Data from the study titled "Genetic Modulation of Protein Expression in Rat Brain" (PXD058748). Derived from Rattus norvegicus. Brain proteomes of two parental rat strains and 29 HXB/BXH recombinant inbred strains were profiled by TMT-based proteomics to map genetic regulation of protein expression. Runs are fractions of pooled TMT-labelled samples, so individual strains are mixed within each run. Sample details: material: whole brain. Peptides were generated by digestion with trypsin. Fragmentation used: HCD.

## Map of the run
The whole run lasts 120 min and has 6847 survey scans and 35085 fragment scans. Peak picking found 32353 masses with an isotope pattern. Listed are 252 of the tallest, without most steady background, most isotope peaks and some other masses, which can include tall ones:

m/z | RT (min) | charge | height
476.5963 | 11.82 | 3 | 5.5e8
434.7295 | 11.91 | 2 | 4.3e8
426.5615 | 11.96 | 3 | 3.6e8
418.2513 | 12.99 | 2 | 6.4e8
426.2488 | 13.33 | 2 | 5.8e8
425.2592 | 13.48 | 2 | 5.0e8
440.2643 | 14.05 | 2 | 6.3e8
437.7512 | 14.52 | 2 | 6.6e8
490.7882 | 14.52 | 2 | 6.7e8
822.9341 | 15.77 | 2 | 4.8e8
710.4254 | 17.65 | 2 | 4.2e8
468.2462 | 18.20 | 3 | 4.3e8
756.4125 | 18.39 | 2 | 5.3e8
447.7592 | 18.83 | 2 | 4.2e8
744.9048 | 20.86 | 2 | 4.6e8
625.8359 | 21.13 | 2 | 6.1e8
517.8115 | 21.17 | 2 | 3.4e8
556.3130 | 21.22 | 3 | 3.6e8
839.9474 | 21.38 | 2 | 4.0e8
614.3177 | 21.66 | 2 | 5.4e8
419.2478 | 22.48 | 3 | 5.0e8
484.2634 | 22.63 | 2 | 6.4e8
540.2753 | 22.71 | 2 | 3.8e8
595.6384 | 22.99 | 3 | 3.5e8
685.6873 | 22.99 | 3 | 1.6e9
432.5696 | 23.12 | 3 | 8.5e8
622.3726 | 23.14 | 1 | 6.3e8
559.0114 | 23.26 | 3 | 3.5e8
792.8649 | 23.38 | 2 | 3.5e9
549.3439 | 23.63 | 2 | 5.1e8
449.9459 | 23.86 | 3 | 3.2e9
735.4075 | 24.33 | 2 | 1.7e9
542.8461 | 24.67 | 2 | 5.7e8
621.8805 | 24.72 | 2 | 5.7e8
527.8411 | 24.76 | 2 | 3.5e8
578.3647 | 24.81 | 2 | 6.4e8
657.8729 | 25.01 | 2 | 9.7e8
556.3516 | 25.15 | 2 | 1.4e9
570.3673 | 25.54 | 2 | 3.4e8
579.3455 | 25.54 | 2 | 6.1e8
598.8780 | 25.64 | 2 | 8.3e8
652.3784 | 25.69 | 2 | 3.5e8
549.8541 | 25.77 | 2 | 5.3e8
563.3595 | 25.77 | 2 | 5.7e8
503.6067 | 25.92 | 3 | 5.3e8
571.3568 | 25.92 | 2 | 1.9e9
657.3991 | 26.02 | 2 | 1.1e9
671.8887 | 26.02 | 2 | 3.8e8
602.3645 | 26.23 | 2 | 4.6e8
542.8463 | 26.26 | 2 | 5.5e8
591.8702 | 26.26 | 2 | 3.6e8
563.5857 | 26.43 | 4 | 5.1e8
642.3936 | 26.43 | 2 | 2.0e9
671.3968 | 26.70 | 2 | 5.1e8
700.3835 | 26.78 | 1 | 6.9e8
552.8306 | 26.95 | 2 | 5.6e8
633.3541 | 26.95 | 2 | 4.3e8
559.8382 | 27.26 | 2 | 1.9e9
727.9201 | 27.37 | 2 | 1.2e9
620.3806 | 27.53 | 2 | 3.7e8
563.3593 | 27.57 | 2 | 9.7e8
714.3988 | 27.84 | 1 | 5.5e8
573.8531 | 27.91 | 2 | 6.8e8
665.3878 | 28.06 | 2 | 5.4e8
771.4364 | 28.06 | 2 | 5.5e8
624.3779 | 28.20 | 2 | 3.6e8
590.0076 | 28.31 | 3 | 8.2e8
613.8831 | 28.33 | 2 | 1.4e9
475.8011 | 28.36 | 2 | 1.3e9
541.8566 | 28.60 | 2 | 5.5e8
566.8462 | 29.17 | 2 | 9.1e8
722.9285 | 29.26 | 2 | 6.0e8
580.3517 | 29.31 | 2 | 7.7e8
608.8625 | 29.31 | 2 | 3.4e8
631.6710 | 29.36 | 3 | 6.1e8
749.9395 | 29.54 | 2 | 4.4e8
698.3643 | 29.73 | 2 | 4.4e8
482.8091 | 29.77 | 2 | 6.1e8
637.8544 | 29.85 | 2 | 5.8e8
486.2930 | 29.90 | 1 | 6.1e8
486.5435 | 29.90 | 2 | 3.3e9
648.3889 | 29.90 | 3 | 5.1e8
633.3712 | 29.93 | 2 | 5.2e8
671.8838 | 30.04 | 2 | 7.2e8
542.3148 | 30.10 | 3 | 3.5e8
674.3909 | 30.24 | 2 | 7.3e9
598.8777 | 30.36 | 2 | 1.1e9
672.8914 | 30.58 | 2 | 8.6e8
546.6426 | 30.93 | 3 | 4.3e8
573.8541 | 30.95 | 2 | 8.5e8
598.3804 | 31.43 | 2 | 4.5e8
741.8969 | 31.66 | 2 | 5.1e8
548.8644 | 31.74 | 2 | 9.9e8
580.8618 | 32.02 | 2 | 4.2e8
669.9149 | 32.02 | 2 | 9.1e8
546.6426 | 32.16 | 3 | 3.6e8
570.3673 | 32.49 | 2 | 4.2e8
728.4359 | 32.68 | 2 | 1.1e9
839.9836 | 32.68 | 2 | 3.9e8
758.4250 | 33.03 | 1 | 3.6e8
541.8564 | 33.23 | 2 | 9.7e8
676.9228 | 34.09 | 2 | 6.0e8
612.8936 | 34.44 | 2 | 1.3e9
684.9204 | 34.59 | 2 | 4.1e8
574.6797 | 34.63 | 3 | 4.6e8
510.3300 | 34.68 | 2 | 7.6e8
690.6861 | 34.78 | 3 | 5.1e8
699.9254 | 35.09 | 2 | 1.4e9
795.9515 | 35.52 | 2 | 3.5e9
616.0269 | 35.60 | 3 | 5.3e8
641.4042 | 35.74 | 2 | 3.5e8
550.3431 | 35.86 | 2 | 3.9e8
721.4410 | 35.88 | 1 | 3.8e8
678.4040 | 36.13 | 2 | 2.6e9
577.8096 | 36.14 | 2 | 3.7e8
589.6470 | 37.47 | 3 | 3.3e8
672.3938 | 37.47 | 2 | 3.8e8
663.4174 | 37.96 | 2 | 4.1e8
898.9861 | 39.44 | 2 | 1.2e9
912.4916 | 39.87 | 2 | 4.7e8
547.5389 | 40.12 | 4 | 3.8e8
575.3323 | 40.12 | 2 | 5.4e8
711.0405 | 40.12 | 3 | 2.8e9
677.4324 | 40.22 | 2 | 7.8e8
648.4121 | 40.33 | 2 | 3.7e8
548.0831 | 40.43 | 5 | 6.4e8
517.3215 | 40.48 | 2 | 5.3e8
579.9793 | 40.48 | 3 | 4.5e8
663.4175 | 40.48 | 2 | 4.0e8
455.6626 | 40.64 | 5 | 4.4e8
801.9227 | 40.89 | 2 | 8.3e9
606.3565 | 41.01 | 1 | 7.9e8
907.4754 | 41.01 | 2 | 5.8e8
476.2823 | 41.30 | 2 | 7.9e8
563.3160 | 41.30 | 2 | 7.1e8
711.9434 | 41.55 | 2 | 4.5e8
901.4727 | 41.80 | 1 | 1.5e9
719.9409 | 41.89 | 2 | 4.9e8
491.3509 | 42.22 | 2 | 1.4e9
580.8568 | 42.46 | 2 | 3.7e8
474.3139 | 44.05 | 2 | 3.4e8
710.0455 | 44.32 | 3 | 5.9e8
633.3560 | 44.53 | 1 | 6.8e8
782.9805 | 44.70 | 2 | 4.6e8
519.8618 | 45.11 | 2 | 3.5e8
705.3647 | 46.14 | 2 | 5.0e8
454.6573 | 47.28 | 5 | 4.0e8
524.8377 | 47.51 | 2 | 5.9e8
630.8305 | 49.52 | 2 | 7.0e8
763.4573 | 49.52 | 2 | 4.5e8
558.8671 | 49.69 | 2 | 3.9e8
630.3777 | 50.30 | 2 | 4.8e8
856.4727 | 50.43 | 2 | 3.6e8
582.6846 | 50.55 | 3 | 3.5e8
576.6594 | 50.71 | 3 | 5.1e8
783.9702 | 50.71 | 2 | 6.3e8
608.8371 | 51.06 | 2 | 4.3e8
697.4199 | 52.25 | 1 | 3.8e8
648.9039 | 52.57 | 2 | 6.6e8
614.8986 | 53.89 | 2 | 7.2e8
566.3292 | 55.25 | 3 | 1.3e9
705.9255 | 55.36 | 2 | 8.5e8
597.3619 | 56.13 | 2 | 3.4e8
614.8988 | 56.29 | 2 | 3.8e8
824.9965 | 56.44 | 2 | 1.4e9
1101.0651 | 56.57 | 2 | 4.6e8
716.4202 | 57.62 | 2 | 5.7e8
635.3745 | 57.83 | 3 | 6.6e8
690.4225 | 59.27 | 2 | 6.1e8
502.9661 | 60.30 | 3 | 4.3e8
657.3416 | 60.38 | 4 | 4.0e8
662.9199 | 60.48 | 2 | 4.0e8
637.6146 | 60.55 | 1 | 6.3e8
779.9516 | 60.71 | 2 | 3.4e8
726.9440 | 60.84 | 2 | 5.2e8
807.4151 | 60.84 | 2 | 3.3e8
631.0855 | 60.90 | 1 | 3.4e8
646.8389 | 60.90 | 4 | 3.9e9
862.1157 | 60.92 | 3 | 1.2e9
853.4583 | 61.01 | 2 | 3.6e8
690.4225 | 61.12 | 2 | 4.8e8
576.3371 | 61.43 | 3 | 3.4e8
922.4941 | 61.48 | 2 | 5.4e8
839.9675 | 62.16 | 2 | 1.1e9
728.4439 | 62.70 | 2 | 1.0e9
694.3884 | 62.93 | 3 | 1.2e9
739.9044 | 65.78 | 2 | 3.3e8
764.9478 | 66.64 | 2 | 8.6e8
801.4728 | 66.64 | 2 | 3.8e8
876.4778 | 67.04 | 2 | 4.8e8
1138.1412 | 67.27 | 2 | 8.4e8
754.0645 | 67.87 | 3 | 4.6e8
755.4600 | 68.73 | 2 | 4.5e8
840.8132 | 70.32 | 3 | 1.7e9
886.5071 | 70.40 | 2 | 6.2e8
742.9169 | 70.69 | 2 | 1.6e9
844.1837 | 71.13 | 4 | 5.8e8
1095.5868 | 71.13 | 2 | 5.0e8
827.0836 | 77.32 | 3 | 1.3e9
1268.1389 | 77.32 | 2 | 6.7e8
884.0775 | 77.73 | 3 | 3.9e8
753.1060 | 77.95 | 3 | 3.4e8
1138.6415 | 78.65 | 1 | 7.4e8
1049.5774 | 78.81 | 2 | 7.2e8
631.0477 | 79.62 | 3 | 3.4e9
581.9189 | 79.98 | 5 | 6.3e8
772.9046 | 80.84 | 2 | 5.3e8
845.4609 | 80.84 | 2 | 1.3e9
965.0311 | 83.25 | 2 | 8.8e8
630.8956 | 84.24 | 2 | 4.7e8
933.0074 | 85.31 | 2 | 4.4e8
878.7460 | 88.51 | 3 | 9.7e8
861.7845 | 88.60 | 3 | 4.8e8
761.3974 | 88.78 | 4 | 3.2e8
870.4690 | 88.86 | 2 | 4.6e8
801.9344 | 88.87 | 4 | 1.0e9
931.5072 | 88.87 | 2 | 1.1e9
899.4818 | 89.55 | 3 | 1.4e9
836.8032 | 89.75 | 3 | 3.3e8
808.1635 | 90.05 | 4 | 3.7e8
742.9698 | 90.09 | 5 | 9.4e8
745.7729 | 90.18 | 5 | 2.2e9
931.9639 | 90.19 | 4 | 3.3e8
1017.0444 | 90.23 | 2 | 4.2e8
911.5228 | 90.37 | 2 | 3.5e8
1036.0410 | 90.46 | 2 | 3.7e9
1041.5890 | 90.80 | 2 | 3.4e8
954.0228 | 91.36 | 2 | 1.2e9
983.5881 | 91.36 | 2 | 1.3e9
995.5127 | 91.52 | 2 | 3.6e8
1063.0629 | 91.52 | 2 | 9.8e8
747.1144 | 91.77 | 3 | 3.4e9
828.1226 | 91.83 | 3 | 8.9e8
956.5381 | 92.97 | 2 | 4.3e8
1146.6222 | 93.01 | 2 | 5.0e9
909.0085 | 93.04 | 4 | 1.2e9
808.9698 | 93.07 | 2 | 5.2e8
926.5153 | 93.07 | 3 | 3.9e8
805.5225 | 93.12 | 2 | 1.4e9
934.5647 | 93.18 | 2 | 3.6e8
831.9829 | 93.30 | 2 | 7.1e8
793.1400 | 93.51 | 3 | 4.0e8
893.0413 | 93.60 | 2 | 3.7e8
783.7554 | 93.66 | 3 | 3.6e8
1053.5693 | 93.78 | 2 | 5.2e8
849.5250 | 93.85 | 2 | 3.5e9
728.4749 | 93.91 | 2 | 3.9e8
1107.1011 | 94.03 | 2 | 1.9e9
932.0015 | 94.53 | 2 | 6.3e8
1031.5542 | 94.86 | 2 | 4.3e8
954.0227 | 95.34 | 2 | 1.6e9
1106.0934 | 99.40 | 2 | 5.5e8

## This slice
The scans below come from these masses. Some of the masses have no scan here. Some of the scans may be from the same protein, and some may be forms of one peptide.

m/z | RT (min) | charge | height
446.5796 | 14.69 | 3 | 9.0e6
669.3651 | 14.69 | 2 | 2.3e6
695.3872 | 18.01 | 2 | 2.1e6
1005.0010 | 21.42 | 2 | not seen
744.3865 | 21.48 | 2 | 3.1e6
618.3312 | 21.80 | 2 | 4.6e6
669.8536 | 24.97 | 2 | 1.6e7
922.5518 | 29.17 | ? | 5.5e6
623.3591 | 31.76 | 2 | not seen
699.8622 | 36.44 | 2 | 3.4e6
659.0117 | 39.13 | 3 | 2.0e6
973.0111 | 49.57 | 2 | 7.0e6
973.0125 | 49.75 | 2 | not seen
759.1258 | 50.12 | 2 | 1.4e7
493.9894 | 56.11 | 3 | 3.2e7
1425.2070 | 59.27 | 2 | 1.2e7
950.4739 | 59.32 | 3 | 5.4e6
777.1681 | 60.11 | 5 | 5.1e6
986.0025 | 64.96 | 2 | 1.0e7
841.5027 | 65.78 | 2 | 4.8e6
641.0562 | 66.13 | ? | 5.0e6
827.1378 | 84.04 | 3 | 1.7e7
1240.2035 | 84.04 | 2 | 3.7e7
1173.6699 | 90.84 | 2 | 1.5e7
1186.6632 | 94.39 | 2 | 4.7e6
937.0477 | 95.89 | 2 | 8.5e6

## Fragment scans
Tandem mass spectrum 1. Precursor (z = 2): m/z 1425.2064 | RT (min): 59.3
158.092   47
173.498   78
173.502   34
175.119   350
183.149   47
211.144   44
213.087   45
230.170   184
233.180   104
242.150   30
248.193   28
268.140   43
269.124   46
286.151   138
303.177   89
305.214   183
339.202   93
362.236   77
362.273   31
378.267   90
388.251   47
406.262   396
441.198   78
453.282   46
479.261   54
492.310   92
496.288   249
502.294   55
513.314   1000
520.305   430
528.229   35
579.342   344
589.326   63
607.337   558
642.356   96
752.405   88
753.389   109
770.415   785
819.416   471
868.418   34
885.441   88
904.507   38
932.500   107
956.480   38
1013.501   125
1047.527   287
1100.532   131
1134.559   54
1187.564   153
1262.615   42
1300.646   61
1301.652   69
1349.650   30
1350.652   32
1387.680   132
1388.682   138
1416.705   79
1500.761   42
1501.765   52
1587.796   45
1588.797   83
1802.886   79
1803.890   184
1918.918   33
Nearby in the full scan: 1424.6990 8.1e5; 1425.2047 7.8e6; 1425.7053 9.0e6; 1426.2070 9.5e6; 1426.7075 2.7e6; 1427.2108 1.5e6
Ion assignments:
m/z 513.314: y(4)
m/z 770.415: y(6)
m/z 607.337: b(3)
m/z 819.416: b(5)
m/z 520.305: b(2)
m/z 406.262: b(1)
m/z 175.119: y(1)
m/z 579.342: a(3)
m/z 1047.527: b(7)
m/z 496.288: y(4)-NH3
m/z 305.214: intact tag
m/z 1187.564: y(11)
m/z 286.151: y(2)-NH3
m/z 1388.682: y(13) isotope
m/z 1387.680: y(13)
m/z 1100.532: y(10)
m/z 1013.501: y(9)
m/z 753.389: y(6)-NH3
m/z 932.500: b(6)
m/z 642.356: y(5)
m/z 339.202: int. PLQ
m/z 492.310: a(2)
m/z 378.267: a(1)
m/z 303.177: y(2)
m/z 885.441: y(7)
m/z 752.405: y(6)-H2O
m/z 1588.797: y(15) isotope
m/z 1802.886: y(17)
m/z 1416.705: p-NH3++
m/z 441.198: int. PDLD
m/z 1301.652: y(12) isotope
m/z 589.326: b(3)-H2O
m/z 1300.646: y(12)
m/z 502.294: b(2)-H2O
m/z 1134.559: b(8)
m/z 1501.765: y(14) isotope
m/z 183.149: int. PL-CO
m/z 158.092: y(1)-NH3
m/z 1587.796: y(15)
m/z 213.087: int. PD
m/z 211.144: int. PL
m/z 1262.615: b(9)
m/z 1500.761: y(14)
m/z 904.507: a(6)
m/z 956.480: y(8)
m/z 528.229: int. PDLDS
m/z 868.418: y(7)-NH3
m/z 1350.652: b(10) isotope
m/z 242.150: int. LQ
m/z 1349.650: b(10)
Candidate sequences:
1. (tmtpro)-TNSPDLDSQSLSLSSGADQEPLQR - 99%

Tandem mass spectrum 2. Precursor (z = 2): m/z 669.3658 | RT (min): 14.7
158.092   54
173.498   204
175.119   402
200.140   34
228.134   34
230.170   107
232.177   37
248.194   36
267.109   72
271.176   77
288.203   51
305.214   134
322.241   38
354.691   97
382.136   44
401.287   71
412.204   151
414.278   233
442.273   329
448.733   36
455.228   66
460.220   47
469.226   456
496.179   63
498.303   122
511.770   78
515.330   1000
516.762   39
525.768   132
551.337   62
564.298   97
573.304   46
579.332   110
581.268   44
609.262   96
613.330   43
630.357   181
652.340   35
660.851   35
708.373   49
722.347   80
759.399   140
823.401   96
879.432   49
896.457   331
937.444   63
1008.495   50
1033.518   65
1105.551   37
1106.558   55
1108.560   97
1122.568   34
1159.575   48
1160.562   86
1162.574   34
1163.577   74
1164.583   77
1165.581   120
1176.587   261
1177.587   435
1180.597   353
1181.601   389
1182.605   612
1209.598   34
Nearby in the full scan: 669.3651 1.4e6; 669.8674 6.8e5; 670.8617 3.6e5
Ion assignments:
m/z 515.330: y(4)
m/z 469.226: b(5)++
m/z 175.119: y(1)
m/z 896.457: y(7)
m/z 442.273: b(1)
m/z 414.278: a(1)
m/z 630.357: y(5)
m/z 412.204: b(4)++
m/z 759.399: y(6)
m/z 305.214: intact tag
m/z 525.768: b(6)++
m/z 498.303: y(4)-NH3
m/z 579.332: b(2)
m/z 823.401: b(4)
m/z 271.176: y(2)-NH3
m/z 267.109: int. HE
m/z 401.287: y(3)
m/z 937.444: b(5)
m/z 496.179: int. HEDN
m/z 551.337: a(2)
m/z 158.092: y(1)-NH3
m/z 288.203: y(2)
m/z 879.432: y(7)-NH3
m/z 708.373: b(3)
m/z 460.220: b(5)-H2O++
m/z 573.304: b(7)-H2O++
m/z 382.136: int. HED
m/z 613.330: y(5)-NH3
m/z 516.762: b(6)-H2O++
m/z 448.733: y(7)++
m/z 660.851: p-NH3++
m/z 228.134: int. NL
m/z 200.140: int. NL-CO
Candidate sequences:
1. (tmtpro)-HHEDNLLR - 99%

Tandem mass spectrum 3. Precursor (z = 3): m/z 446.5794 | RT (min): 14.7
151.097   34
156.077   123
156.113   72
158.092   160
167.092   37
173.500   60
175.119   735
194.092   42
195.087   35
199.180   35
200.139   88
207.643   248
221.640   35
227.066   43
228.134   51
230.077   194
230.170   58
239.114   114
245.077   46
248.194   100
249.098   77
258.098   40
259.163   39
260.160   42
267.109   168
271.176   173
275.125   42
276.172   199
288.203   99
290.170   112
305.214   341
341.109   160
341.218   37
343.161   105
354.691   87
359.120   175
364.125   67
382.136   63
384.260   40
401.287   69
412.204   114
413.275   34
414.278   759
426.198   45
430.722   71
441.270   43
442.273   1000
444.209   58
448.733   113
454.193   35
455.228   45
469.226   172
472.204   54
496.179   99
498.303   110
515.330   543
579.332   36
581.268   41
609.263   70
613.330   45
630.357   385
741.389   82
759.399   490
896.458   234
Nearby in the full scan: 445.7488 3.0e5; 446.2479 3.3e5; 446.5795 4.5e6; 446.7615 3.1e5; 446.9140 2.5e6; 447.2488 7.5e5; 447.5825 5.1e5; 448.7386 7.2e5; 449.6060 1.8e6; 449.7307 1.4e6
Same neutral mass as scan 2, in a different charge state and at about the same time. The peaks in common include scan 2's y(1), y(2), y(3), y(4), y(5), y(6), y(7) and y(7)++.
Ion assignments:
m/z 442.273: b(1)
m/z 414.278: a(1)
m/z 175.119: y(1)
m/z 515.330: y(4)
m/z 759.399: y(6)
m/z 630.357: y(5)
m/z 305.214: intact tag
m/z 896.458: y(7)
m/z 230.077: int. DN
m/z 359.120: int. EDN
m/z 271.176: y(2)-NH3
m/z 469.226: b(5)++
m/z 267.109: int. HE
m/z 158.092: y(1)-NH3
m/z 341.109: int. EDN-H2O
m/z 239.114: int. HE-CO
m/z 412.204: b(4)++
m/z 448.733: y(7)++
m/z 290.170: b(2)++
m/z 498.303: y(4)-NH3
m/z 343.161: int. DNL
m/z 496.179: int. HEDN
m/z 288.203: y(2)
m/z 200.139: int. NL-CO
m/z 354.691: b(3)++
m/z 741.389: y(6)-H2O
m/z 249.098: int. HE-H2O
m/z 401.287: y(3)
m/z 364.125: int. HED-H2O
m/z 382.136: int. HED
m/z 472.204: int. EDNL
m/z 228.134: int. NL
m/z 245.077: int. ED
m/z 613.330: y(5)-NH3
m/z 227.066: int. ED-H2O
m/z 384.260: y(3)-NH3
m/z 341.218: int. NLL
m/z 579.332: b(2)
m/z 221.640: b(1)++
Candidate sequences:
1. (tmtpro)-HHEDNLLR - 99%

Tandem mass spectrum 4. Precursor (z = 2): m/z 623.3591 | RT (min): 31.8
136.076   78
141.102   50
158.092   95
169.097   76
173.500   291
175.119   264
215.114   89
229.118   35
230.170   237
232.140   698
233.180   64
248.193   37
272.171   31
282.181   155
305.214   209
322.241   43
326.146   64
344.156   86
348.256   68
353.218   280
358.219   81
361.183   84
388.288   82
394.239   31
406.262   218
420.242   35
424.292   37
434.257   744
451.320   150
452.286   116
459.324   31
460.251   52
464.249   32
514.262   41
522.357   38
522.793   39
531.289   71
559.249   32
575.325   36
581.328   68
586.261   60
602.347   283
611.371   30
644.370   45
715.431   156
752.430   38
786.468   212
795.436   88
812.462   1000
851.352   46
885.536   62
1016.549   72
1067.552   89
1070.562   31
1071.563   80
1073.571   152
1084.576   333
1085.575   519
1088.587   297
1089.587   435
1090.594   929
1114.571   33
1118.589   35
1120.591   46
Ion assignments:
m/z 812.462: y(8)
m/z 434.257: b(1)
m/z 232.140: y(2)
m/z 602.347: b(3)
m/z 353.218: int. PALA
m/z 175.119: y(1)
m/z 406.262: a(1)
m/z 786.468: b(5)
m/z 305.214: intact tag
m/z 715.431: b(4)
m/z 282.181: int. PAL
m/z 452.286: int. PALAV
m/z 158.092: y(1)-NH3
m/z 215.114: y(2)-NH3
m/z 795.436: y(8)-NH3
m/z 344.156: y(3)-NH3
m/z 361.183: y(3)
m/z 169.097: int. PA
m/z 531.289: y(5)
m/z 581.328: int. PALAVE
m/z 885.536: b(6)
m/z 460.251: y(4)
m/z 141.102: int. PA-CO
m/z 644.370: y(6)
m/z 514.262: y(5)-NH3
m/z 229.118: int. VE
Candidate sequences:
1. (tmtpro)-EPALAVEGR - 99%

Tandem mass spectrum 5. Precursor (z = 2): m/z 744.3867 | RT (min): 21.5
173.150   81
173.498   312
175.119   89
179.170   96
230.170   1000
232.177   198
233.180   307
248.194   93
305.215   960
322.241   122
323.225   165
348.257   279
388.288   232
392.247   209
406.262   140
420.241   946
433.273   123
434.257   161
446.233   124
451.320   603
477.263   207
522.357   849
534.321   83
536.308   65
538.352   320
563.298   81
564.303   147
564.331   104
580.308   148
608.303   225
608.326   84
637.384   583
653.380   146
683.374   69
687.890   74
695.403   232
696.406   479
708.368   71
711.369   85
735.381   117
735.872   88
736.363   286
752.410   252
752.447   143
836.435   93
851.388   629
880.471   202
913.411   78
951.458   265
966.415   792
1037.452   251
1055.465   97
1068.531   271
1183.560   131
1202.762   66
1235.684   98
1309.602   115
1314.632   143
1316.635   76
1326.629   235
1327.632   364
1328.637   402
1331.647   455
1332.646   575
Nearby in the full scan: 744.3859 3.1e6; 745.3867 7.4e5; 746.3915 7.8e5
Ion assignments:
m/z 305.215: intact tag
m/z 420.241: b(1)
m/z 522.357: y(2)
m/z 966.415: b(6)
m/z 851.388: b(5)
m/z 451.320: y(1)
m/z 637.384: y(3)
m/z 736.363: b(4)
m/z 1068.531: y(7)
m/z 752.410: y(4)
m/z 1037.452: b(7)
m/z 608.303: b(3)
m/z 392.247: a(1)
m/z 477.263: b(2)
m/z 880.471: y(5)
m/z 580.308: a(3)
m/z 735.381: p-H2O++
m/z 735.872: p-NH3++
m/z 708.368: a(4)
Candidate sequences:
1. (tmtpro)-DGMQDDAK(tmtpro) - 99%
Likely also present: (tmtpro)-STDEVDSK(tmtpro) [z=2] - y(2) 538.352, y(3) 653.380, y(4) 752.447, b(5) 836.435, b(6) 951.458

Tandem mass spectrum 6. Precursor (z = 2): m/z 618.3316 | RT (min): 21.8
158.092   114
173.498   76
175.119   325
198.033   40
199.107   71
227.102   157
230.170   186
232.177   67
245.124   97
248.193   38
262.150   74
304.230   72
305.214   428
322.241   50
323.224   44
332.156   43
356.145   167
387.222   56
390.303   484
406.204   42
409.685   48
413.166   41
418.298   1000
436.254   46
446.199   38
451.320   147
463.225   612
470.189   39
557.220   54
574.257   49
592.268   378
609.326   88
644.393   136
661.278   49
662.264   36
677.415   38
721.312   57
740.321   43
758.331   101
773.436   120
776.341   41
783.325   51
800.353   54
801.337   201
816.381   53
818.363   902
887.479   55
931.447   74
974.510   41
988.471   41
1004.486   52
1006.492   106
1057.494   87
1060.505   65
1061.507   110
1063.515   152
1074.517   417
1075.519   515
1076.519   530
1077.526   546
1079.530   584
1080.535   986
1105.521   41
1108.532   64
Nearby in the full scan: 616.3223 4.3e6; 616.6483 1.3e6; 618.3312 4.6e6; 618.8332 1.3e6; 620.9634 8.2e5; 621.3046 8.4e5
Ion assignments:
m/z 418.298: b(1)
m/z 818.363: y(8)
m/z 463.225: y(5)
m/z 390.303: a(1)
m/z 305.214: intact tag
m/z 592.268: y(6)
m/z 175.119: y(1)
m/z 801.337: y(8)-NH3
m/z 356.145: int. PEE
m/z 227.102: int. PE
m/z 644.393: b(3)
m/z 773.436: b(4)
m/z 158.092: y(1)-NH3
m/z 245.124: y(2)-NH3
m/z 609.326: p-H2O++
m/z 262.150: y(2)
m/z 199.107: int. PE-CO
m/z 721.312: y(7)
m/z 887.479: b(6)
m/z 557.220: int. PEEGGS
m/z 800.353: y(8)-H2O
m/z 574.257: y(6)-H2O
m/z 409.685: y(8)++
m/z 332.156: y(3)-NH3
m/z 406.204: y(4)
m/z 974.510: b(7)
m/z 413.166: int. PEEG
m/z 470.189: int. PEEGG
m/z 446.199: y(5)-NH3
Candidate sequences:
1. (tmtpro)-LPEEGGSSR - 99%

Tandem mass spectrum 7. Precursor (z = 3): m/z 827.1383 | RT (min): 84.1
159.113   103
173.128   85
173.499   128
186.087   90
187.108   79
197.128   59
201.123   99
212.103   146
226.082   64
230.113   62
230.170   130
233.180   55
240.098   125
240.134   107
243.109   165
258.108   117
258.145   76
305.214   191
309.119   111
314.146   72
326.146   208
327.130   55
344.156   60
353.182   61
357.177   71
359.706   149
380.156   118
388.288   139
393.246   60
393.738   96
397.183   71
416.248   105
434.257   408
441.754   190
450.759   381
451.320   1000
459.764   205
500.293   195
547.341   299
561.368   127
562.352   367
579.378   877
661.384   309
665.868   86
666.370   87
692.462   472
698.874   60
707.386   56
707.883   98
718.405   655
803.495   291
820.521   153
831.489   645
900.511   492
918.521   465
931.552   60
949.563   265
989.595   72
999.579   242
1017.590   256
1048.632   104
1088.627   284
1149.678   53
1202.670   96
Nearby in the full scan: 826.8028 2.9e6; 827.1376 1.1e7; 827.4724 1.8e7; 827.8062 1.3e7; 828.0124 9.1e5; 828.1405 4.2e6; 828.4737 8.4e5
Ion assignments:
m/z 451.320: y(1)
m/z 579.378: y(2)
m/z 718.405: b(4)
m/z 831.489: b(5)
m/z 900.511: b(6)-H2O
m/z 692.462: y(3)
m/z 918.521: b(6)
m/z 434.257: b(1)
m/z 562.352: y(2)-NH3
m/z 661.384: b(3)
m/z 547.341: b(2)
m/z 803.495: y(4)-NH3
m/z 1088.627: b(8)
m/z 949.563: y(5)
m/z 1017.590: b(7)
m/z 999.579: b(7)-H2O
m/z 326.146: int. NQT-H2O
m/z 305.214: intact tag
m/z 243.109: int. NQ
m/z 820.521: y(4)
m/z 212.103: int. QT-H2O
m/z 561.368: y(2)-H2O
m/z 240.098: int. EQ-H2O
m/z 258.108: int. EQ
m/z 240.134: int. GIS-H2O
m/z 1048.632: y(6)
m/z 159.113: int. SV-CO
m/z 201.123: int. IS
m/z 1202.670: b(9)
m/z 186.087: int. AN
m/z 173.128: int. IS-CO
m/z 187.108: int. SV
m/z 258.145: int. GIS
m/z 314.146: int. ANQ
m/z 989.595: a(7)
m/z 357.177: int. VEQ
m/z 230.113: int. QT
m/z 931.552: y(5)-H2O
m/z 344.156: int. NQT
m/z 1149.678: y(7)
Candidate sequences:
1. (tmtpro)-EINGISVANQTVEQLQK(tmtpro) - 99%

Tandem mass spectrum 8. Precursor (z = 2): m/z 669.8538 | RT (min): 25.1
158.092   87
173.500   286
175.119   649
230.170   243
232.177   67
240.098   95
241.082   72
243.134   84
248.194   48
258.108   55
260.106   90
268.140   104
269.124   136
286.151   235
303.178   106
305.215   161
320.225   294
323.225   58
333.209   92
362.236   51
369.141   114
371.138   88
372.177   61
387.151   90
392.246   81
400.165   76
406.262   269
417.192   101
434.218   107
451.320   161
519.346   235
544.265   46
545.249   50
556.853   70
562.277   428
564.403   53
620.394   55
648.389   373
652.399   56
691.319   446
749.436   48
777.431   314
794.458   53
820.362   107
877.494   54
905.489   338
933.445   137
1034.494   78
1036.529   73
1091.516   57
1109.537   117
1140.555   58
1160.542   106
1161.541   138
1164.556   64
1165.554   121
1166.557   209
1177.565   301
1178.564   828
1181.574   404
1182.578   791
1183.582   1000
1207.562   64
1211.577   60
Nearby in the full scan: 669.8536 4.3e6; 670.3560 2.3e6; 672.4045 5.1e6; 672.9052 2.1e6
Ion assignments:
m/z 175.119: y(1)
m/z 691.319: y(5)
m/z 562.277: y(4)
m/z 648.389: b(3)
m/z 905.489: b(5)
m/z 777.431: b(4)
m/z 406.262: b(1)
m/z 286.151: y(2)-NH3
m/z 519.346: b(2)
m/z 305.215: intact tag
m/z 933.445: y(7)
m/z 369.141: int. EEQ-H2O
m/z 820.362: y(6)
m/z 434.218: y(3)
m/z 303.178: y(2)
m/z 417.192: y(3)-NH3
m/z 387.151: int. EEQ
m/z 158.092: y(1)-NH3
m/z 1036.529: b(6)
m/z 372.177: int. IEE
m/z 620.394: a(3)
m/z 877.494: a(5)
m/z 545.249: y(4)-NH3
m/z 749.436: a(4)
m/z 544.265: y(4)-H2O
Candidate sequences:
1. (tmtpro)-TIEEQMQR - 99%

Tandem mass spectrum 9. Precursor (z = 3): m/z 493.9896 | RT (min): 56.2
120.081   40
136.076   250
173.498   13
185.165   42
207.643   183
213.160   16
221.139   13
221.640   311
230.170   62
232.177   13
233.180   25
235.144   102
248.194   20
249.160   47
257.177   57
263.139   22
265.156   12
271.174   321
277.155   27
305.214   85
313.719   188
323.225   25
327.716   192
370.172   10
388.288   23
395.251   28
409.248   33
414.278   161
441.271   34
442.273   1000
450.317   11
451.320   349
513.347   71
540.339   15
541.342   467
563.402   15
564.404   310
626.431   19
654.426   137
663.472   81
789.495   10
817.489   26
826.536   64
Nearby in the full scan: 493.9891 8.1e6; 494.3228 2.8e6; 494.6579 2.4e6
Ion assignments:
m/z 442.273: b(1)
m/z 541.342: b(2)
m/z 451.320: y(1)
m/z 271.174: b(2)++
m/z 221.640: b(1)++
m/z 564.404: y(2)
m/z 136.076: imm(Y)
m/z 327.716: b(3)++
m/z 414.278: a(1)
m/z 654.426: b(3)
m/z 235.144: int. YV-CO
m/z 305.214: intact tag
m/z 663.472: y(3)
m/z 513.347: a(2)
m/z 826.536: y(4)
m/z 249.160: int. IY-CO
m/z 185.165: int. VI-CO
m/z 409.248: b(4)++
m/z 277.155: int. IY
m/z 817.489: b(4)
m/z 263.139: int. YV
m/z 626.431: a(3)
m/z 213.160: int. VI
m/z 789.495: a(4)
Candidate sequences:
1. (tmtpro)-HVIYVLK(tmtpro) - 99%

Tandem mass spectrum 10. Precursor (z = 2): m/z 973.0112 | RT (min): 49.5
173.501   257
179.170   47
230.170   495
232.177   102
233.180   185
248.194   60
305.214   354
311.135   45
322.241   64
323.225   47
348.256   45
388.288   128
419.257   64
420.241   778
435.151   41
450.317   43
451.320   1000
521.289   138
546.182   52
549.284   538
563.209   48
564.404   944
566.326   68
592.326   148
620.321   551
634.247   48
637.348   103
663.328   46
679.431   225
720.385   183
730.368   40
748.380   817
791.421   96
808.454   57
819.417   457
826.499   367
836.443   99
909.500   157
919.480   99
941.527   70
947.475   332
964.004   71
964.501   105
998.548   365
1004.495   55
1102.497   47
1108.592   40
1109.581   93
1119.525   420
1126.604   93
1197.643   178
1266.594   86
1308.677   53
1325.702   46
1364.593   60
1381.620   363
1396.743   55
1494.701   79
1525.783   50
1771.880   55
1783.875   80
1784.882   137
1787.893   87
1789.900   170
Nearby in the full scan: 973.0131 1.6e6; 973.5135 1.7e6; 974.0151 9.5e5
Ion assignments:
m/z 451.320: y(1)
m/z 564.404: y(2)
m/z 748.380: b(4)
m/z 420.241: b(1)
m/z 620.321: b(3)
m/z 549.284: b(2)
m/z 819.417: b(5)
m/z 1119.525: b(8)
m/z 826.499: y(4)
m/z 998.548: y(6)
m/z 1381.620: b(10)
m/z 305.214: intact tag
m/z 947.475: b(6)
m/z 679.431: y(3)
m/z 720.385: a(4)
m/z 1197.643: y(8)
m/z 592.326: a(3)
m/z 521.289: a(2)
m/z 964.501: p-NH3++
m/z 919.480: a(6)
m/z 791.421: a(5)
m/z 1126.604: y(7)
m/z 1109.581: y(7)-NH3
m/z 1266.594: b(9)
m/z 1494.701: b(11)
m/z 964.004: p-H2O++
m/z 941.527: y(5)
m/z 1364.593: b(10)-NH3
m/z 1396.743: y(10)
m/z 1004.495: b(7)
m/z 1308.677: y(9)-NH3
m/z 1525.783: y(11)
m/z 1102.497: b(8)-NH3
m/z 1325.702: y(9)
m/z 435.151: int. GDFD
m/z 730.368: b(4)-H2O
m/z 1108.592: y(7)-H2O
Candidate sequences:
1. (tmtpro)-DEAQAQGDFDIK(tmtpro) - 99%

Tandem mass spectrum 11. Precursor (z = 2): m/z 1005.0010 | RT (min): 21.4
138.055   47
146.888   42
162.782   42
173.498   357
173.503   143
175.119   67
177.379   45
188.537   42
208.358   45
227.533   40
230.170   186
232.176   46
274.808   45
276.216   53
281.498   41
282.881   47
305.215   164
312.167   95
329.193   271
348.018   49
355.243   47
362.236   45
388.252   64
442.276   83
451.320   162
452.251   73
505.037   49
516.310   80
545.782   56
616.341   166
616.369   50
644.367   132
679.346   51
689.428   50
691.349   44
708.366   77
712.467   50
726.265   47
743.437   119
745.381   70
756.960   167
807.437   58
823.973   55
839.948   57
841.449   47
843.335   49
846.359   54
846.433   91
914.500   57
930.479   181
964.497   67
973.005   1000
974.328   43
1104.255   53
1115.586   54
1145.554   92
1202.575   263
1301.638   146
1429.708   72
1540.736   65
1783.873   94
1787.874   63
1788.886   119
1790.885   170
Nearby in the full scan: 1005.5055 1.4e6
Ion assignments:
m/z 973.005: p-CH4SO++
m/z 329.193: y(3)
m/z 1202.575: y(13)
m/z 616.341: y(6)
m/z 305.215: intact tag
m/z 1301.638: y(14)
m/z 644.367: b(3)-CH4SO
m/z 743.437: b(4)-CH4SO
m/z 312.167: y(3)-NH3
m/z 1145.554: y(12)
m/z 846.433: y(8)
m/z 442.276: y(4)
m/z 516.310: b(2)-CH4SO
m/z 708.366: b(3)
m/z 452.251: b(1)
m/z 1429.708: y(15)
m/z 745.381: y(7)
m/z 175.119: y(1)
m/z 1540.736: y(16)-NH3
m/z 807.437: b(4)
m/z 914.500: b(7)-CH4SO
Candidate sequences:
1. (tmtpro)-M(ox)QQVGGGGQTESSLPGR - 99%

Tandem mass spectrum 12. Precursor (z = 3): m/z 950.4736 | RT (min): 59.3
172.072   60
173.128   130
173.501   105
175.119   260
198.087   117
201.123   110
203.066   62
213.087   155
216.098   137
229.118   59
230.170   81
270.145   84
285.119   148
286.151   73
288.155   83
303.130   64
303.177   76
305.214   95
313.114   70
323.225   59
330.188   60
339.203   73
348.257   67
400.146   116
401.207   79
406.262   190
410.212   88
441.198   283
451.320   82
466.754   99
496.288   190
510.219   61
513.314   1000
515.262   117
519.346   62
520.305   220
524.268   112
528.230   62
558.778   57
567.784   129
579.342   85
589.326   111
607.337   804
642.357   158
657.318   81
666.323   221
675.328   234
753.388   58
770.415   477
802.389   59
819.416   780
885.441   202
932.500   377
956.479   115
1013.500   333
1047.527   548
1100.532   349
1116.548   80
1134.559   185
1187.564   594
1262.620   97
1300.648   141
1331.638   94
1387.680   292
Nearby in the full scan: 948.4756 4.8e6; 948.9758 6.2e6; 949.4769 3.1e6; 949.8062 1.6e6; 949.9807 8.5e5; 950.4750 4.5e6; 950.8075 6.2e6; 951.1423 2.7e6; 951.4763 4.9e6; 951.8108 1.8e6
Same neutral mass as scan 1, at another charge and at about the same time. Shared peaks include scan 1's y(6), y(7), y(8), y(9), y(10), y(11), y(12) and y(13).
Ion assignments:
m/z 513.314: y(4)
m/z 607.337: b(3)
m/z 819.416: b(5)
m/z 1187.564: y(11)
m/z 1047.527: b(7)
m/z 770.415: y(6)
m/z 932.500: b(6)
m/z 1100.532: y(10)
m/z 1013.500: y(9)
m/z 1387.680: y(13)
m/z 441.198: int. PDLD
m/z 175.119: y(1)
m/z 520.305: b(2)
m/z 885.441: y(7)
m/z 496.288: y(4)-NH3
m/z 406.262: b(1)
m/z 1134.559: b(8)
m/z 642.357: y(5)
m/z 213.087: int. PD
m/z 285.119: int. SQS-H2O
m/z 1300.648: y(12)
m/z 216.098: int. SQ
m/z 173.128: int. SL-CO
m/z 198.087: int. SQ-H2O
m/z 956.479: y(8)
m/z 589.326: b(3)-H2O
m/z 201.123: int. SL
m/z 1262.620: b(9)
m/z 305.214: intact tag
m/z 1331.638: b(10)-H2O
m/z 579.342: a(3)
m/z 270.145: int. SLS-H2O
m/z 288.155: int. SLS
m/z 1116.548: b(8)-H2O
m/z 303.177: y(2)
m/z 339.203: int. PLQ
m/z 286.151: y(2)-NH3
m/z 303.130: int. SQS
m/z 528.230: int. PDLDS
m/z 203.066: int. DS
m/z 802.389: b(5)-NH3
m/z 229.118: int. DL
m/z 753.388: y(6)-NH3
Candidate sequences:
1. (tmtpro)-TNSPDLDSQSLSLSSGADQEPLQR - 99%

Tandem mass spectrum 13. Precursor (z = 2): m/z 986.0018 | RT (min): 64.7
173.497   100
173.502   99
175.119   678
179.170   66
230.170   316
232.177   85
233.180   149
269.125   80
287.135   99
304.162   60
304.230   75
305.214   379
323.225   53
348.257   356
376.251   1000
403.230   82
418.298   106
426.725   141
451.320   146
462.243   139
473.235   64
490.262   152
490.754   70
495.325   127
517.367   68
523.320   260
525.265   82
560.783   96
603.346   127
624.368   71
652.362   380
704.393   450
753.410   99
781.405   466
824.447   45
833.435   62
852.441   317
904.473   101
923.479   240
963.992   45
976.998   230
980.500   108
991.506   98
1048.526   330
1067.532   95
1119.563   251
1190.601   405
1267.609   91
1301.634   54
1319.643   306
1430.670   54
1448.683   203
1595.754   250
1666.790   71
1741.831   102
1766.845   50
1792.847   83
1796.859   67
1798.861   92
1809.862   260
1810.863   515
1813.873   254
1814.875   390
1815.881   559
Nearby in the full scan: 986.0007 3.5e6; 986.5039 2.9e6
Ion assignments:
m/z 376.251: b(1)
m/z 175.119: y(1)
m/z 781.405: b(4)
m/z 704.393: y(6)
m/z 1190.601: y(12)
m/z 652.362: b(3)
m/z 305.214: intact tag
m/z 348.257: a(1)
m/z 1048.526: y(10)
m/z 852.441: b(5)
m/z 1319.643: y(13)
m/z 523.320: b(2)
m/z 1119.563: y(11)
m/z 1595.754: y(15)
m/z 923.479: b(6)
m/z 976.998: p-H2O++
m/z 1448.683: y(14)
m/z 490.262: y(4)
m/z 495.325: a(2)
m/z 603.346: y(5)
m/z 980.500: b(7)
m/z 904.473: y(8)
m/z 753.410: a(4)
m/z 287.135: y(2)-NH3
m/z 991.506: y(9)
m/z 1067.532: b(8)
m/z 1267.609: b(10)
m/z 403.230: y(3)
m/z 624.368: a(3)
m/z 473.235: y(4)-NH3
m/z 833.435: y(7)
m/z 304.162: y(2)
m/z 1301.634: y(13)-H2O
m/z 1430.670: y(14)-H2O
m/z 824.447: a(5)
Candidate sequences:
1. (tmtpro)-AFEEAAGSAETLSVER - 99%

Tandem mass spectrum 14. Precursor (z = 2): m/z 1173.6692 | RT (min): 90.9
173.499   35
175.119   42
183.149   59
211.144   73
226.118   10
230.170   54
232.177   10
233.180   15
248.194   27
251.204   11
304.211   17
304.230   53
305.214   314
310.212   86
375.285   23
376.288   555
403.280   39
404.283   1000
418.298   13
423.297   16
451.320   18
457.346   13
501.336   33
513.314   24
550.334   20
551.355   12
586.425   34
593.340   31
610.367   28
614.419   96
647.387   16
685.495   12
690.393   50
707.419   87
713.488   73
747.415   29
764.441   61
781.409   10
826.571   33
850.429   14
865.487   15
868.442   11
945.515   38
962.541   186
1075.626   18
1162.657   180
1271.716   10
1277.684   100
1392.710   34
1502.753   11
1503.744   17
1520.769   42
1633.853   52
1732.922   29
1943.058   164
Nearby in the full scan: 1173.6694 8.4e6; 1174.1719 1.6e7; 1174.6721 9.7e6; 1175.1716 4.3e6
Ion assignments:
m/z 404.283: b(1)
m/z 376.288: a(1)
m/z 305.214: intact tag
m/z 962.541: y(9)
m/z 1162.657: y(11)
m/z 1943.058: y(18)
m/z 1277.684: y(12)
m/z 614.419: b(3)
m/z 707.419: y(6)
m/z 310.212: int. PIV
m/z 211.144: int. PI
m/z 713.488: b(4)
m/z 764.441: y(7)
m/z 183.149: int. PI-CO
m/z 1633.853: y(15)
m/z 690.393: y(6)-NH3
m/z 1520.769: y(14)
m/z 175.119: y(1)
m/z 945.515: y(9)-NH3
m/z 586.425: a(3)
m/z 1392.710: y(13)
m/z 826.571: b(5)
m/z 501.336: b(2)
m/z 593.340: y(5)-NH3
m/z 747.415: y(7)-NH3
m/z 1732.922: y(16)
m/z 610.367: y(5)
m/z 513.314: y(4)
m/z 1075.626: y(10)
m/z 1503.744: y(14)-NH3
m/z 423.297: int. PIVI
m/z 865.487: y(8)
m/z 685.495: a(4)
m/z 551.355: int. PIVIQ
m/z 1502.753: y(14)-H2O
m/z 1271.716: b(9)
m/z 226.118: int. PQ
Candidate sequences:
1. (tmtpro)-VPIVIQDDSLPTGPPPQIR - 99%

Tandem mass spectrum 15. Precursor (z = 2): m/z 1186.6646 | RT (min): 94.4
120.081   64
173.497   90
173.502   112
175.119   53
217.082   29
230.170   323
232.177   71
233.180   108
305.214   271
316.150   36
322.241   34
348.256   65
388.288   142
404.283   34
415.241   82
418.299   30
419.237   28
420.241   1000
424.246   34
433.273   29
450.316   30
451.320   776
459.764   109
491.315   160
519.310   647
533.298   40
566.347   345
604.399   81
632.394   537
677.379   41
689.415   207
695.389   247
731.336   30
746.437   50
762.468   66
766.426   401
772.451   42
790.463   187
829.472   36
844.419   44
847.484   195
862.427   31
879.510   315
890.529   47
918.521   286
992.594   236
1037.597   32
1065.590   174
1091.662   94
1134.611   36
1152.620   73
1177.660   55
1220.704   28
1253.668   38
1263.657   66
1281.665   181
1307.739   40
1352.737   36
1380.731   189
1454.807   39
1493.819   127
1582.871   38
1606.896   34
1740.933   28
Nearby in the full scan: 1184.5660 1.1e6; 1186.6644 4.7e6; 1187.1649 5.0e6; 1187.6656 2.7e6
Ion assignments:
m/z 420.241: b(1)
m/z 451.320: y(1)
m/z 519.310: b(2)
m/z 632.394: b(3)
m/z 766.426: y(4)
m/z 566.347: y(2)
m/z 879.510: y(5)
m/z 918.521: b(7)
m/z 305.214: intact tag
m/z 695.389: y(3)
m/z 992.594: y(6)
m/z 689.415: b(4)
m/z 847.484: b(6)
m/z 1380.731: b(11)
m/z 790.463: b(5)
m/z 1281.665: b(10)
m/z 1065.590: b(8)
m/z 491.315: a(2)
m/z 1493.819: b(12)
m/z 1091.662: y(7)
m/z 604.399: a(3)
m/z 1152.620: b(9)
m/z 1263.657: b(10)-H2O
m/z 762.468: a(5)
m/z 120.081: imm(F)
m/z 1177.660: p-H2O++
m/z 890.529: a(7)
m/z 772.451: b(5)-H2O
m/z 677.379: y(3)-H2O
m/z 1307.739: y(9)
m/z 1454.807: y(10)
m/z 1582.871: y(12)
m/z 1253.668: a(10)
m/z 316.150: int. SEV
m/z 1134.611: b(9)-H2O
m/z 829.472: b(6)-H2O
m/z 1352.737: a(11)
m/z 1606.896: b(13)
m/z 1037.597: a(8)
m/z 217.082: int. SE
m/z 1740.933: y(14)
m/z 1220.704: y(8)
Candidate sequences:
1. (tmtpro)-DVLGTGAFSEVILAEDK(tmtpro) - 99%

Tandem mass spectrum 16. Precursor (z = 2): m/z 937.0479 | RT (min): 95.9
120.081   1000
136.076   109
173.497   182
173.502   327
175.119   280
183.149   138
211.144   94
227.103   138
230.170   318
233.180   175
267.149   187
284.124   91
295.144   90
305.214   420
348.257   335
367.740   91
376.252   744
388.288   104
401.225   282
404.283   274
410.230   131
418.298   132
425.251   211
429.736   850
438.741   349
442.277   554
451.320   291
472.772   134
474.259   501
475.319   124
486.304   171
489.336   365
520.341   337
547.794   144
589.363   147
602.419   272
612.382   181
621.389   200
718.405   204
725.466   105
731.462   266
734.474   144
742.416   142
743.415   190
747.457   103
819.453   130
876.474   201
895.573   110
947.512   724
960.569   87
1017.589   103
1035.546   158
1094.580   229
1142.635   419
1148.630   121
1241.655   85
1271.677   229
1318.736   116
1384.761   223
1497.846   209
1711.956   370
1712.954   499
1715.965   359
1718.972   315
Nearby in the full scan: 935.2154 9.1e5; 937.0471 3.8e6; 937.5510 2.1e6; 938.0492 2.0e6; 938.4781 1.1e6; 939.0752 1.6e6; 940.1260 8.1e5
Ion assignments:
m/z 376.252: b(1)
m/z 442.277: y(4)
m/z 305.214: intact tag
m/z 1142.635: y(11)
m/z 489.336: b(2)
m/z 348.257: a(1)
m/z 175.119: y(1)
m/z 602.419: b(3)
m/z 731.462: b(4)
m/z 1271.677: y(12)
m/z 1384.761: y(13)
m/z 425.251: y(4)-NH3
m/z 1497.846: y(14)
m/z 612.382: y(6)
m/z 1035.546: b(7)
m/z 1148.630: b(8)
m/z 1318.736: b(10)
m/z 895.573: y(9)
m/z 725.466: y(7)
Candidate sequences:
1. (tmtpro)-ALLESC(cam)GLLGLPLGR - 99%

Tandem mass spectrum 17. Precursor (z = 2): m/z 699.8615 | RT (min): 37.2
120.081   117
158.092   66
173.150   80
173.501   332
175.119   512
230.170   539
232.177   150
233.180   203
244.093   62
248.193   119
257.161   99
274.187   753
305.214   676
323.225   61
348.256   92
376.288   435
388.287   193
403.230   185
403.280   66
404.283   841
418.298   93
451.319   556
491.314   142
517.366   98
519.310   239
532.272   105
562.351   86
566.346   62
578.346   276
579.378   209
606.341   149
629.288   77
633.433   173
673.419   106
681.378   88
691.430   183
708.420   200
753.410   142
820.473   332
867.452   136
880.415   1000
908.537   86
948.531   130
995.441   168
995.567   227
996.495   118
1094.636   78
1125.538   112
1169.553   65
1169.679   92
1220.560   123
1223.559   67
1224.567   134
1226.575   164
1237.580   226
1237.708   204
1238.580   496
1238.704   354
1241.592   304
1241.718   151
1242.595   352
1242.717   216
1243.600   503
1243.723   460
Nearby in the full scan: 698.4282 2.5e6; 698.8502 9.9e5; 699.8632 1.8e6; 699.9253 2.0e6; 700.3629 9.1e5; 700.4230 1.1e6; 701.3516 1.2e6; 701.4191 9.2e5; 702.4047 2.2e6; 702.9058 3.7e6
Ion assignments:
m/z 880.415: y(7)
m/z 404.283: b(1)
m/z 274.187: y(2)
m/z 305.214: intact tag
m/z 175.119: y(1)
m/z 376.288: a(1)
m/z 578.346: a(3)
m/z 519.310: b(2)
m/z 403.230: y(3)
m/z 995.441: y(8)
m/z 606.341: b(3)
m/z 491.314: a(2)
m/z 753.410: b(4)
m/z 867.452: b(5)
m/z 996.495: b(6)
m/z 120.081: imm(F)
m/z 1125.538: b(7)
m/z 532.272: y(4)
m/z 257.161: y(2)-NH3
m/z 629.288: y(5)-NH3
m/z 158.092: y(1)-NH3
Candidate sequences:
1. (tmtpro)-VDSFNEEVR - 99%

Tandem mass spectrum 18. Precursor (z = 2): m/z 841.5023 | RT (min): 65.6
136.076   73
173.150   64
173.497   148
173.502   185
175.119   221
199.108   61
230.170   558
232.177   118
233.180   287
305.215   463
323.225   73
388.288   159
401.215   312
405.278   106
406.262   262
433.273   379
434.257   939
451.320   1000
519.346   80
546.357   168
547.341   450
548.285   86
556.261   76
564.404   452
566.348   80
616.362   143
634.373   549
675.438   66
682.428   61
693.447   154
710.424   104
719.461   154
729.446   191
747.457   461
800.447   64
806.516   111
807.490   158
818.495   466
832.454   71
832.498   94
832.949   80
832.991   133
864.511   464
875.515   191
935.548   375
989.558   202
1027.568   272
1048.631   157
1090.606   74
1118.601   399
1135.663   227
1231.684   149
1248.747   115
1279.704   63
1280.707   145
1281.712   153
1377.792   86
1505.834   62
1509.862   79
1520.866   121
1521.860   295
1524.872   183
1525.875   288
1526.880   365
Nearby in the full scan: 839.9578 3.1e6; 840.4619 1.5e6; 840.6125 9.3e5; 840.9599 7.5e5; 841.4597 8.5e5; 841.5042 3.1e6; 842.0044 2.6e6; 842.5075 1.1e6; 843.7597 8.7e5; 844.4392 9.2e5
Ion assignments:
m/z 451.320: y(1)
m/z 434.257: b(1)
m/z 634.373: b(3)
m/z 818.495: b(5)
m/z 864.511: y(5)
m/z 305.215: intact tag
m/z 747.457: b(4)
m/z 564.404: y(2)
m/z 547.341: b(2)
m/z 1118.601: b(8)
m/z 935.548: y(6)
m/z 406.262: a(1)
m/z 1135.663: y(8)
m/z 989.558: b(7)
m/z 729.446: b(4)-H2O
m/z 875.515: b(6)
m/z 807.490: y(4)
m/z 1048.631: y(7)
m/z 719.461: a(4)
m/z 693.447: y(3)
m/z 1231.684: b(9)
m/z 616.362: b(3)-H2O
m/z 832.991: p-NH3++
m/z 1248.747: y(9)
m/z 832.498: p-H2O++
m/z 519.346: a(2)
m/z 1090.606: a(8)
m/z 675.438: y(3)-H2O
Candidate sequences:
1. (tmtpro)-ELSLAGNELK(tmtpro) - 99%

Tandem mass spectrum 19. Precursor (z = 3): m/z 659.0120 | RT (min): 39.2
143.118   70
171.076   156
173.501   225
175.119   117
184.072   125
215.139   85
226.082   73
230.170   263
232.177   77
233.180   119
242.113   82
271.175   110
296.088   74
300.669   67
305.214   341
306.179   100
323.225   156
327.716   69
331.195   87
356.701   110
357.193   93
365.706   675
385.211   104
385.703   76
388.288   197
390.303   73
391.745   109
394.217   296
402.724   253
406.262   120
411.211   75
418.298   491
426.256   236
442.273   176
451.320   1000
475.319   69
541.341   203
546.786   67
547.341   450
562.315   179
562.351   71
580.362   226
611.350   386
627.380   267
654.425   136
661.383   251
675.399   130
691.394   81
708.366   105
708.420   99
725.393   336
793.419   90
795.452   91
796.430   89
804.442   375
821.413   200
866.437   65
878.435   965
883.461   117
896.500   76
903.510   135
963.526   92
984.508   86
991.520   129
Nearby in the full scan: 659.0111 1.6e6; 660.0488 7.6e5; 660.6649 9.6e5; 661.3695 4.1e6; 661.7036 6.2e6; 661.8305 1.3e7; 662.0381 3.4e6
Ion assignments:
m/z 451.320: y(1)
m/z 878.435: b(5)
m/z 418.298: b(1)
m/z 547.341: b(2)
m/z 611.350: y(2)
m/z 305.214: intact tag
m/z 725.393: y(3)
m/z 661.383: b(3)
m/z 821.413: b(4)
m/z 991.520: b(6)
m/z 883.461: y(5)
m/z 708.366: y(3)-NH3
m/z 306.179: y(2)++
m/z 963.526: a(6)
m/z 793.419: a(4)
m/z 796.430: y(4)
m/z 984.508: y(6)
m/z 215.139: int. IT
m/z 390.303: a(1)
m/z 866.437: y(5)-NH3
Candidate sequences:
1. (tmtpro)-LENC(cam)GITSANC(cam)K(tmtpro) - 99%

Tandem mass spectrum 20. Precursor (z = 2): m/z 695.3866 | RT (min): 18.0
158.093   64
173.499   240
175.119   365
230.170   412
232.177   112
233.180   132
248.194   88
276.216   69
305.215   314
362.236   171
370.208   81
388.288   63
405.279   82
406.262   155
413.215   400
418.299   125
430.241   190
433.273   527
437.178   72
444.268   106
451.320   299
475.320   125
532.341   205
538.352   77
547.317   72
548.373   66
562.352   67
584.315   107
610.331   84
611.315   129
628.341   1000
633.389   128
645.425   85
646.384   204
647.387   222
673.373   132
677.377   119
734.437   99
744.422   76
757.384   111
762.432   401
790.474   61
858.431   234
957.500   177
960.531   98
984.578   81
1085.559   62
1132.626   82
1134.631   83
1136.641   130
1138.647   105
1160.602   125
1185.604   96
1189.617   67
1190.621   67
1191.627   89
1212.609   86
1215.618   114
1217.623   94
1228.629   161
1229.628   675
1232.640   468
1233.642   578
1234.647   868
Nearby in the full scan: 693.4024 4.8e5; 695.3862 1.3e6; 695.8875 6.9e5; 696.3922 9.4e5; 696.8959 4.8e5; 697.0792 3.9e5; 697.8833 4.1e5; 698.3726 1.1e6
Ion assignments:
m/z 628.341: y(6)
m/z 433.273: b(1)
m/z 762.432: b(4)
m/z 413.215: y(4)-NH3
m/z 175.119: y(1)
m/z 305.215: intact tag
m/z 858.431: y(8)
m/z 532.341: b(2)
m/z 430.241: y(4)
m/z 957.500: y(9)
m/z 611.315: y(6)-NH3
m/z 633.389: b(3)
m/z 757.384: y(7)
m/z 734.437: a(4)
m/z 960.531: b(6)
m/z 610.331: y(6)-H2O
m/z 405.279: a(1)
m/z 744.422: b(4)-H2O
m/z 158.093: y(1)-NH3
Candidate sequences:
1. (tmtpro)-QVTEPTPSAR - 99%

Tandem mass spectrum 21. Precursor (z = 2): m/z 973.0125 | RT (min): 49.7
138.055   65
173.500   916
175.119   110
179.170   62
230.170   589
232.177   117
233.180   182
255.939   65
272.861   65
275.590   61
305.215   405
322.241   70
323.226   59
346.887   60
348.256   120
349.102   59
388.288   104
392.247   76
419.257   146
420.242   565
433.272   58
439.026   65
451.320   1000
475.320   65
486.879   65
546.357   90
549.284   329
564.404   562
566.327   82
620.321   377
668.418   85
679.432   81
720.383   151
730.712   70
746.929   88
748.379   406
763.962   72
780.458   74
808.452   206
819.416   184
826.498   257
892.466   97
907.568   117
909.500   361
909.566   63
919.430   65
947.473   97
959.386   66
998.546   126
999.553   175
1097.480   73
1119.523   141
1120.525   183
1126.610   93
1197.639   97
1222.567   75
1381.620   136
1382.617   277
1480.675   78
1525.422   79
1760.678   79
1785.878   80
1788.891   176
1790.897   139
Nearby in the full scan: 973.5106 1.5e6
Same precursor as scan 10 and at about the same time. The peaks in common include scan 10's b(10), y(1), y(2), y(3), y(4), y(6), y(7) and y(8).
Ion assignments:
m/z 451.320: y(1)
m/z 420.242: b(1)
m/z 564.404: y(2)
m/z 748.379: b(4)
m/z 305.215: intact tag
m/z 620.321: b(3)
m/z 549.284: b(2)
m/z 826.498: y(4)
m/z 819.416: b(5)
m/z 1120.525: b(8) isotope
m/z 720.383: a(4)
m/z 1119.523: b(8)
m/z 1381.620: b(10)
m/z 998.546: y(6)
m/z 947.473: b(6)
m/z 1197.639: y(8)
m/z 1126.610: y(7)
m/z 679.432: y(3)
m/z 392.247: a(1)
Candidate sequences:
1. (tmtpro)-DEAQAQGDFDIK(tmtpro) - 99%

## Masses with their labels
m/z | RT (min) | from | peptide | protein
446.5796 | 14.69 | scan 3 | (tmtpro)-HHEDNLLR | Snrnp200
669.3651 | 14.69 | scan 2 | (tmtpro)-HHEDNLLR | Snrnp200
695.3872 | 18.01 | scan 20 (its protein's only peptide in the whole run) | (tmtpro)-QVTEPTPSAR | Syt9 (rests on one peptide)
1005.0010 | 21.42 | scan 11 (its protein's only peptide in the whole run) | (tmtpro)-M(ox)QQVGGGGQTESSLPGR | Mapk8ip3 (rests on one peptide)
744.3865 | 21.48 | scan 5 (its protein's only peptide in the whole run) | (tmtpro)-DGMQDDAK(tmtpro) | Man1b1 (rests on one peptide)
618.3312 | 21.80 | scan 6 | (tmtpro)-LPEEGGSSR | Ptprn
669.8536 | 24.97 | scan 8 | (tmtpro)-TIEEQMQR | Ptprn
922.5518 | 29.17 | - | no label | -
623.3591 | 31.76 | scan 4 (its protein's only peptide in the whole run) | (tmtpro)-EPALAVEGR | Ppwd1 (rests on one peptide)
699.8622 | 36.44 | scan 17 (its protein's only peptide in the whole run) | (tmtpro)-VDSFNEEVR | Integrin beta (A6IRK0) (rests on one peptide)
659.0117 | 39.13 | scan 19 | (tmtpro)-LENC(cam)GITSANC(cam)K(tmtpro) | Rnh1
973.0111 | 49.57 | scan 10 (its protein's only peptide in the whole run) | (tmtpro)-DEAQAQGDFDIK(tmtpro) | Tdrd7 (rests on one peptide)
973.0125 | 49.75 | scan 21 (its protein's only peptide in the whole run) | (tmtpro)-DEAQAQGDFDIK(tmtpro) | Tdrd7 (rests on one peptide)
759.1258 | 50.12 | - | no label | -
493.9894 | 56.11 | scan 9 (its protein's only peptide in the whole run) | (tmtpro)-HVIYVLK(tmtpro) | Atat1 (rests on one peptide)
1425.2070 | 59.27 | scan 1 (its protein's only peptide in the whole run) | (tmtpro)-TNSPDLDSQSLSLSSGADQEPLQR | Ablim2 (rests on one peptide)
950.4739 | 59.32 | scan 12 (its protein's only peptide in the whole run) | (tmtpro)-TNSPDLDSQSLSLSSGADQEPLQR | Ablim2 (rests on one peptide)
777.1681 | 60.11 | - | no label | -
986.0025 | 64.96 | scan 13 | (tmtpro)-AFEEAAGSAETLSVER | Plcd1
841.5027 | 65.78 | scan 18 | (tmtpro)-ELSLAGNELK(tmtpro) | Rnh1
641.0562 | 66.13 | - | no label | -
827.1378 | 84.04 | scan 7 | (tmtpro)-EINGISVANQTVEQLQK(tmtpro) | Cask
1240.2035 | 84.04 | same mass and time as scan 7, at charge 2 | (tmtpro)-EINGISVANQTVEQLQK(tmtpro) | Cask
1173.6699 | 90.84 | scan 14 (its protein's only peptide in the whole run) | (tmtpro)-VPIVIQDDSLPTGPPPQIR | Szrd1 (rests on one peptide)
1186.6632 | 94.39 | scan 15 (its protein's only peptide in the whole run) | (tmtpro)-DVLGTGAFSEVILAEDK(tmtpro) | Camk1 (rests on one peptide)
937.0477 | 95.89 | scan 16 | (tmtpro)-ALLESC(cam)GLLGLPLGR | Iqsec3

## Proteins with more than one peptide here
- Scans 6 and 8: 2 peptides of Receptor-type tyrosine-protein phosphatase-like N (Ptprn, Q63259). These scans cover residues 299-307 and 391-398 of its 983 residues.
- Scans 18 and 19: 2 peptides of Ribonuclease inhibitor (Rnh1, P29315). These scans cover residues 201-212 and 283-292 of its 456 residues.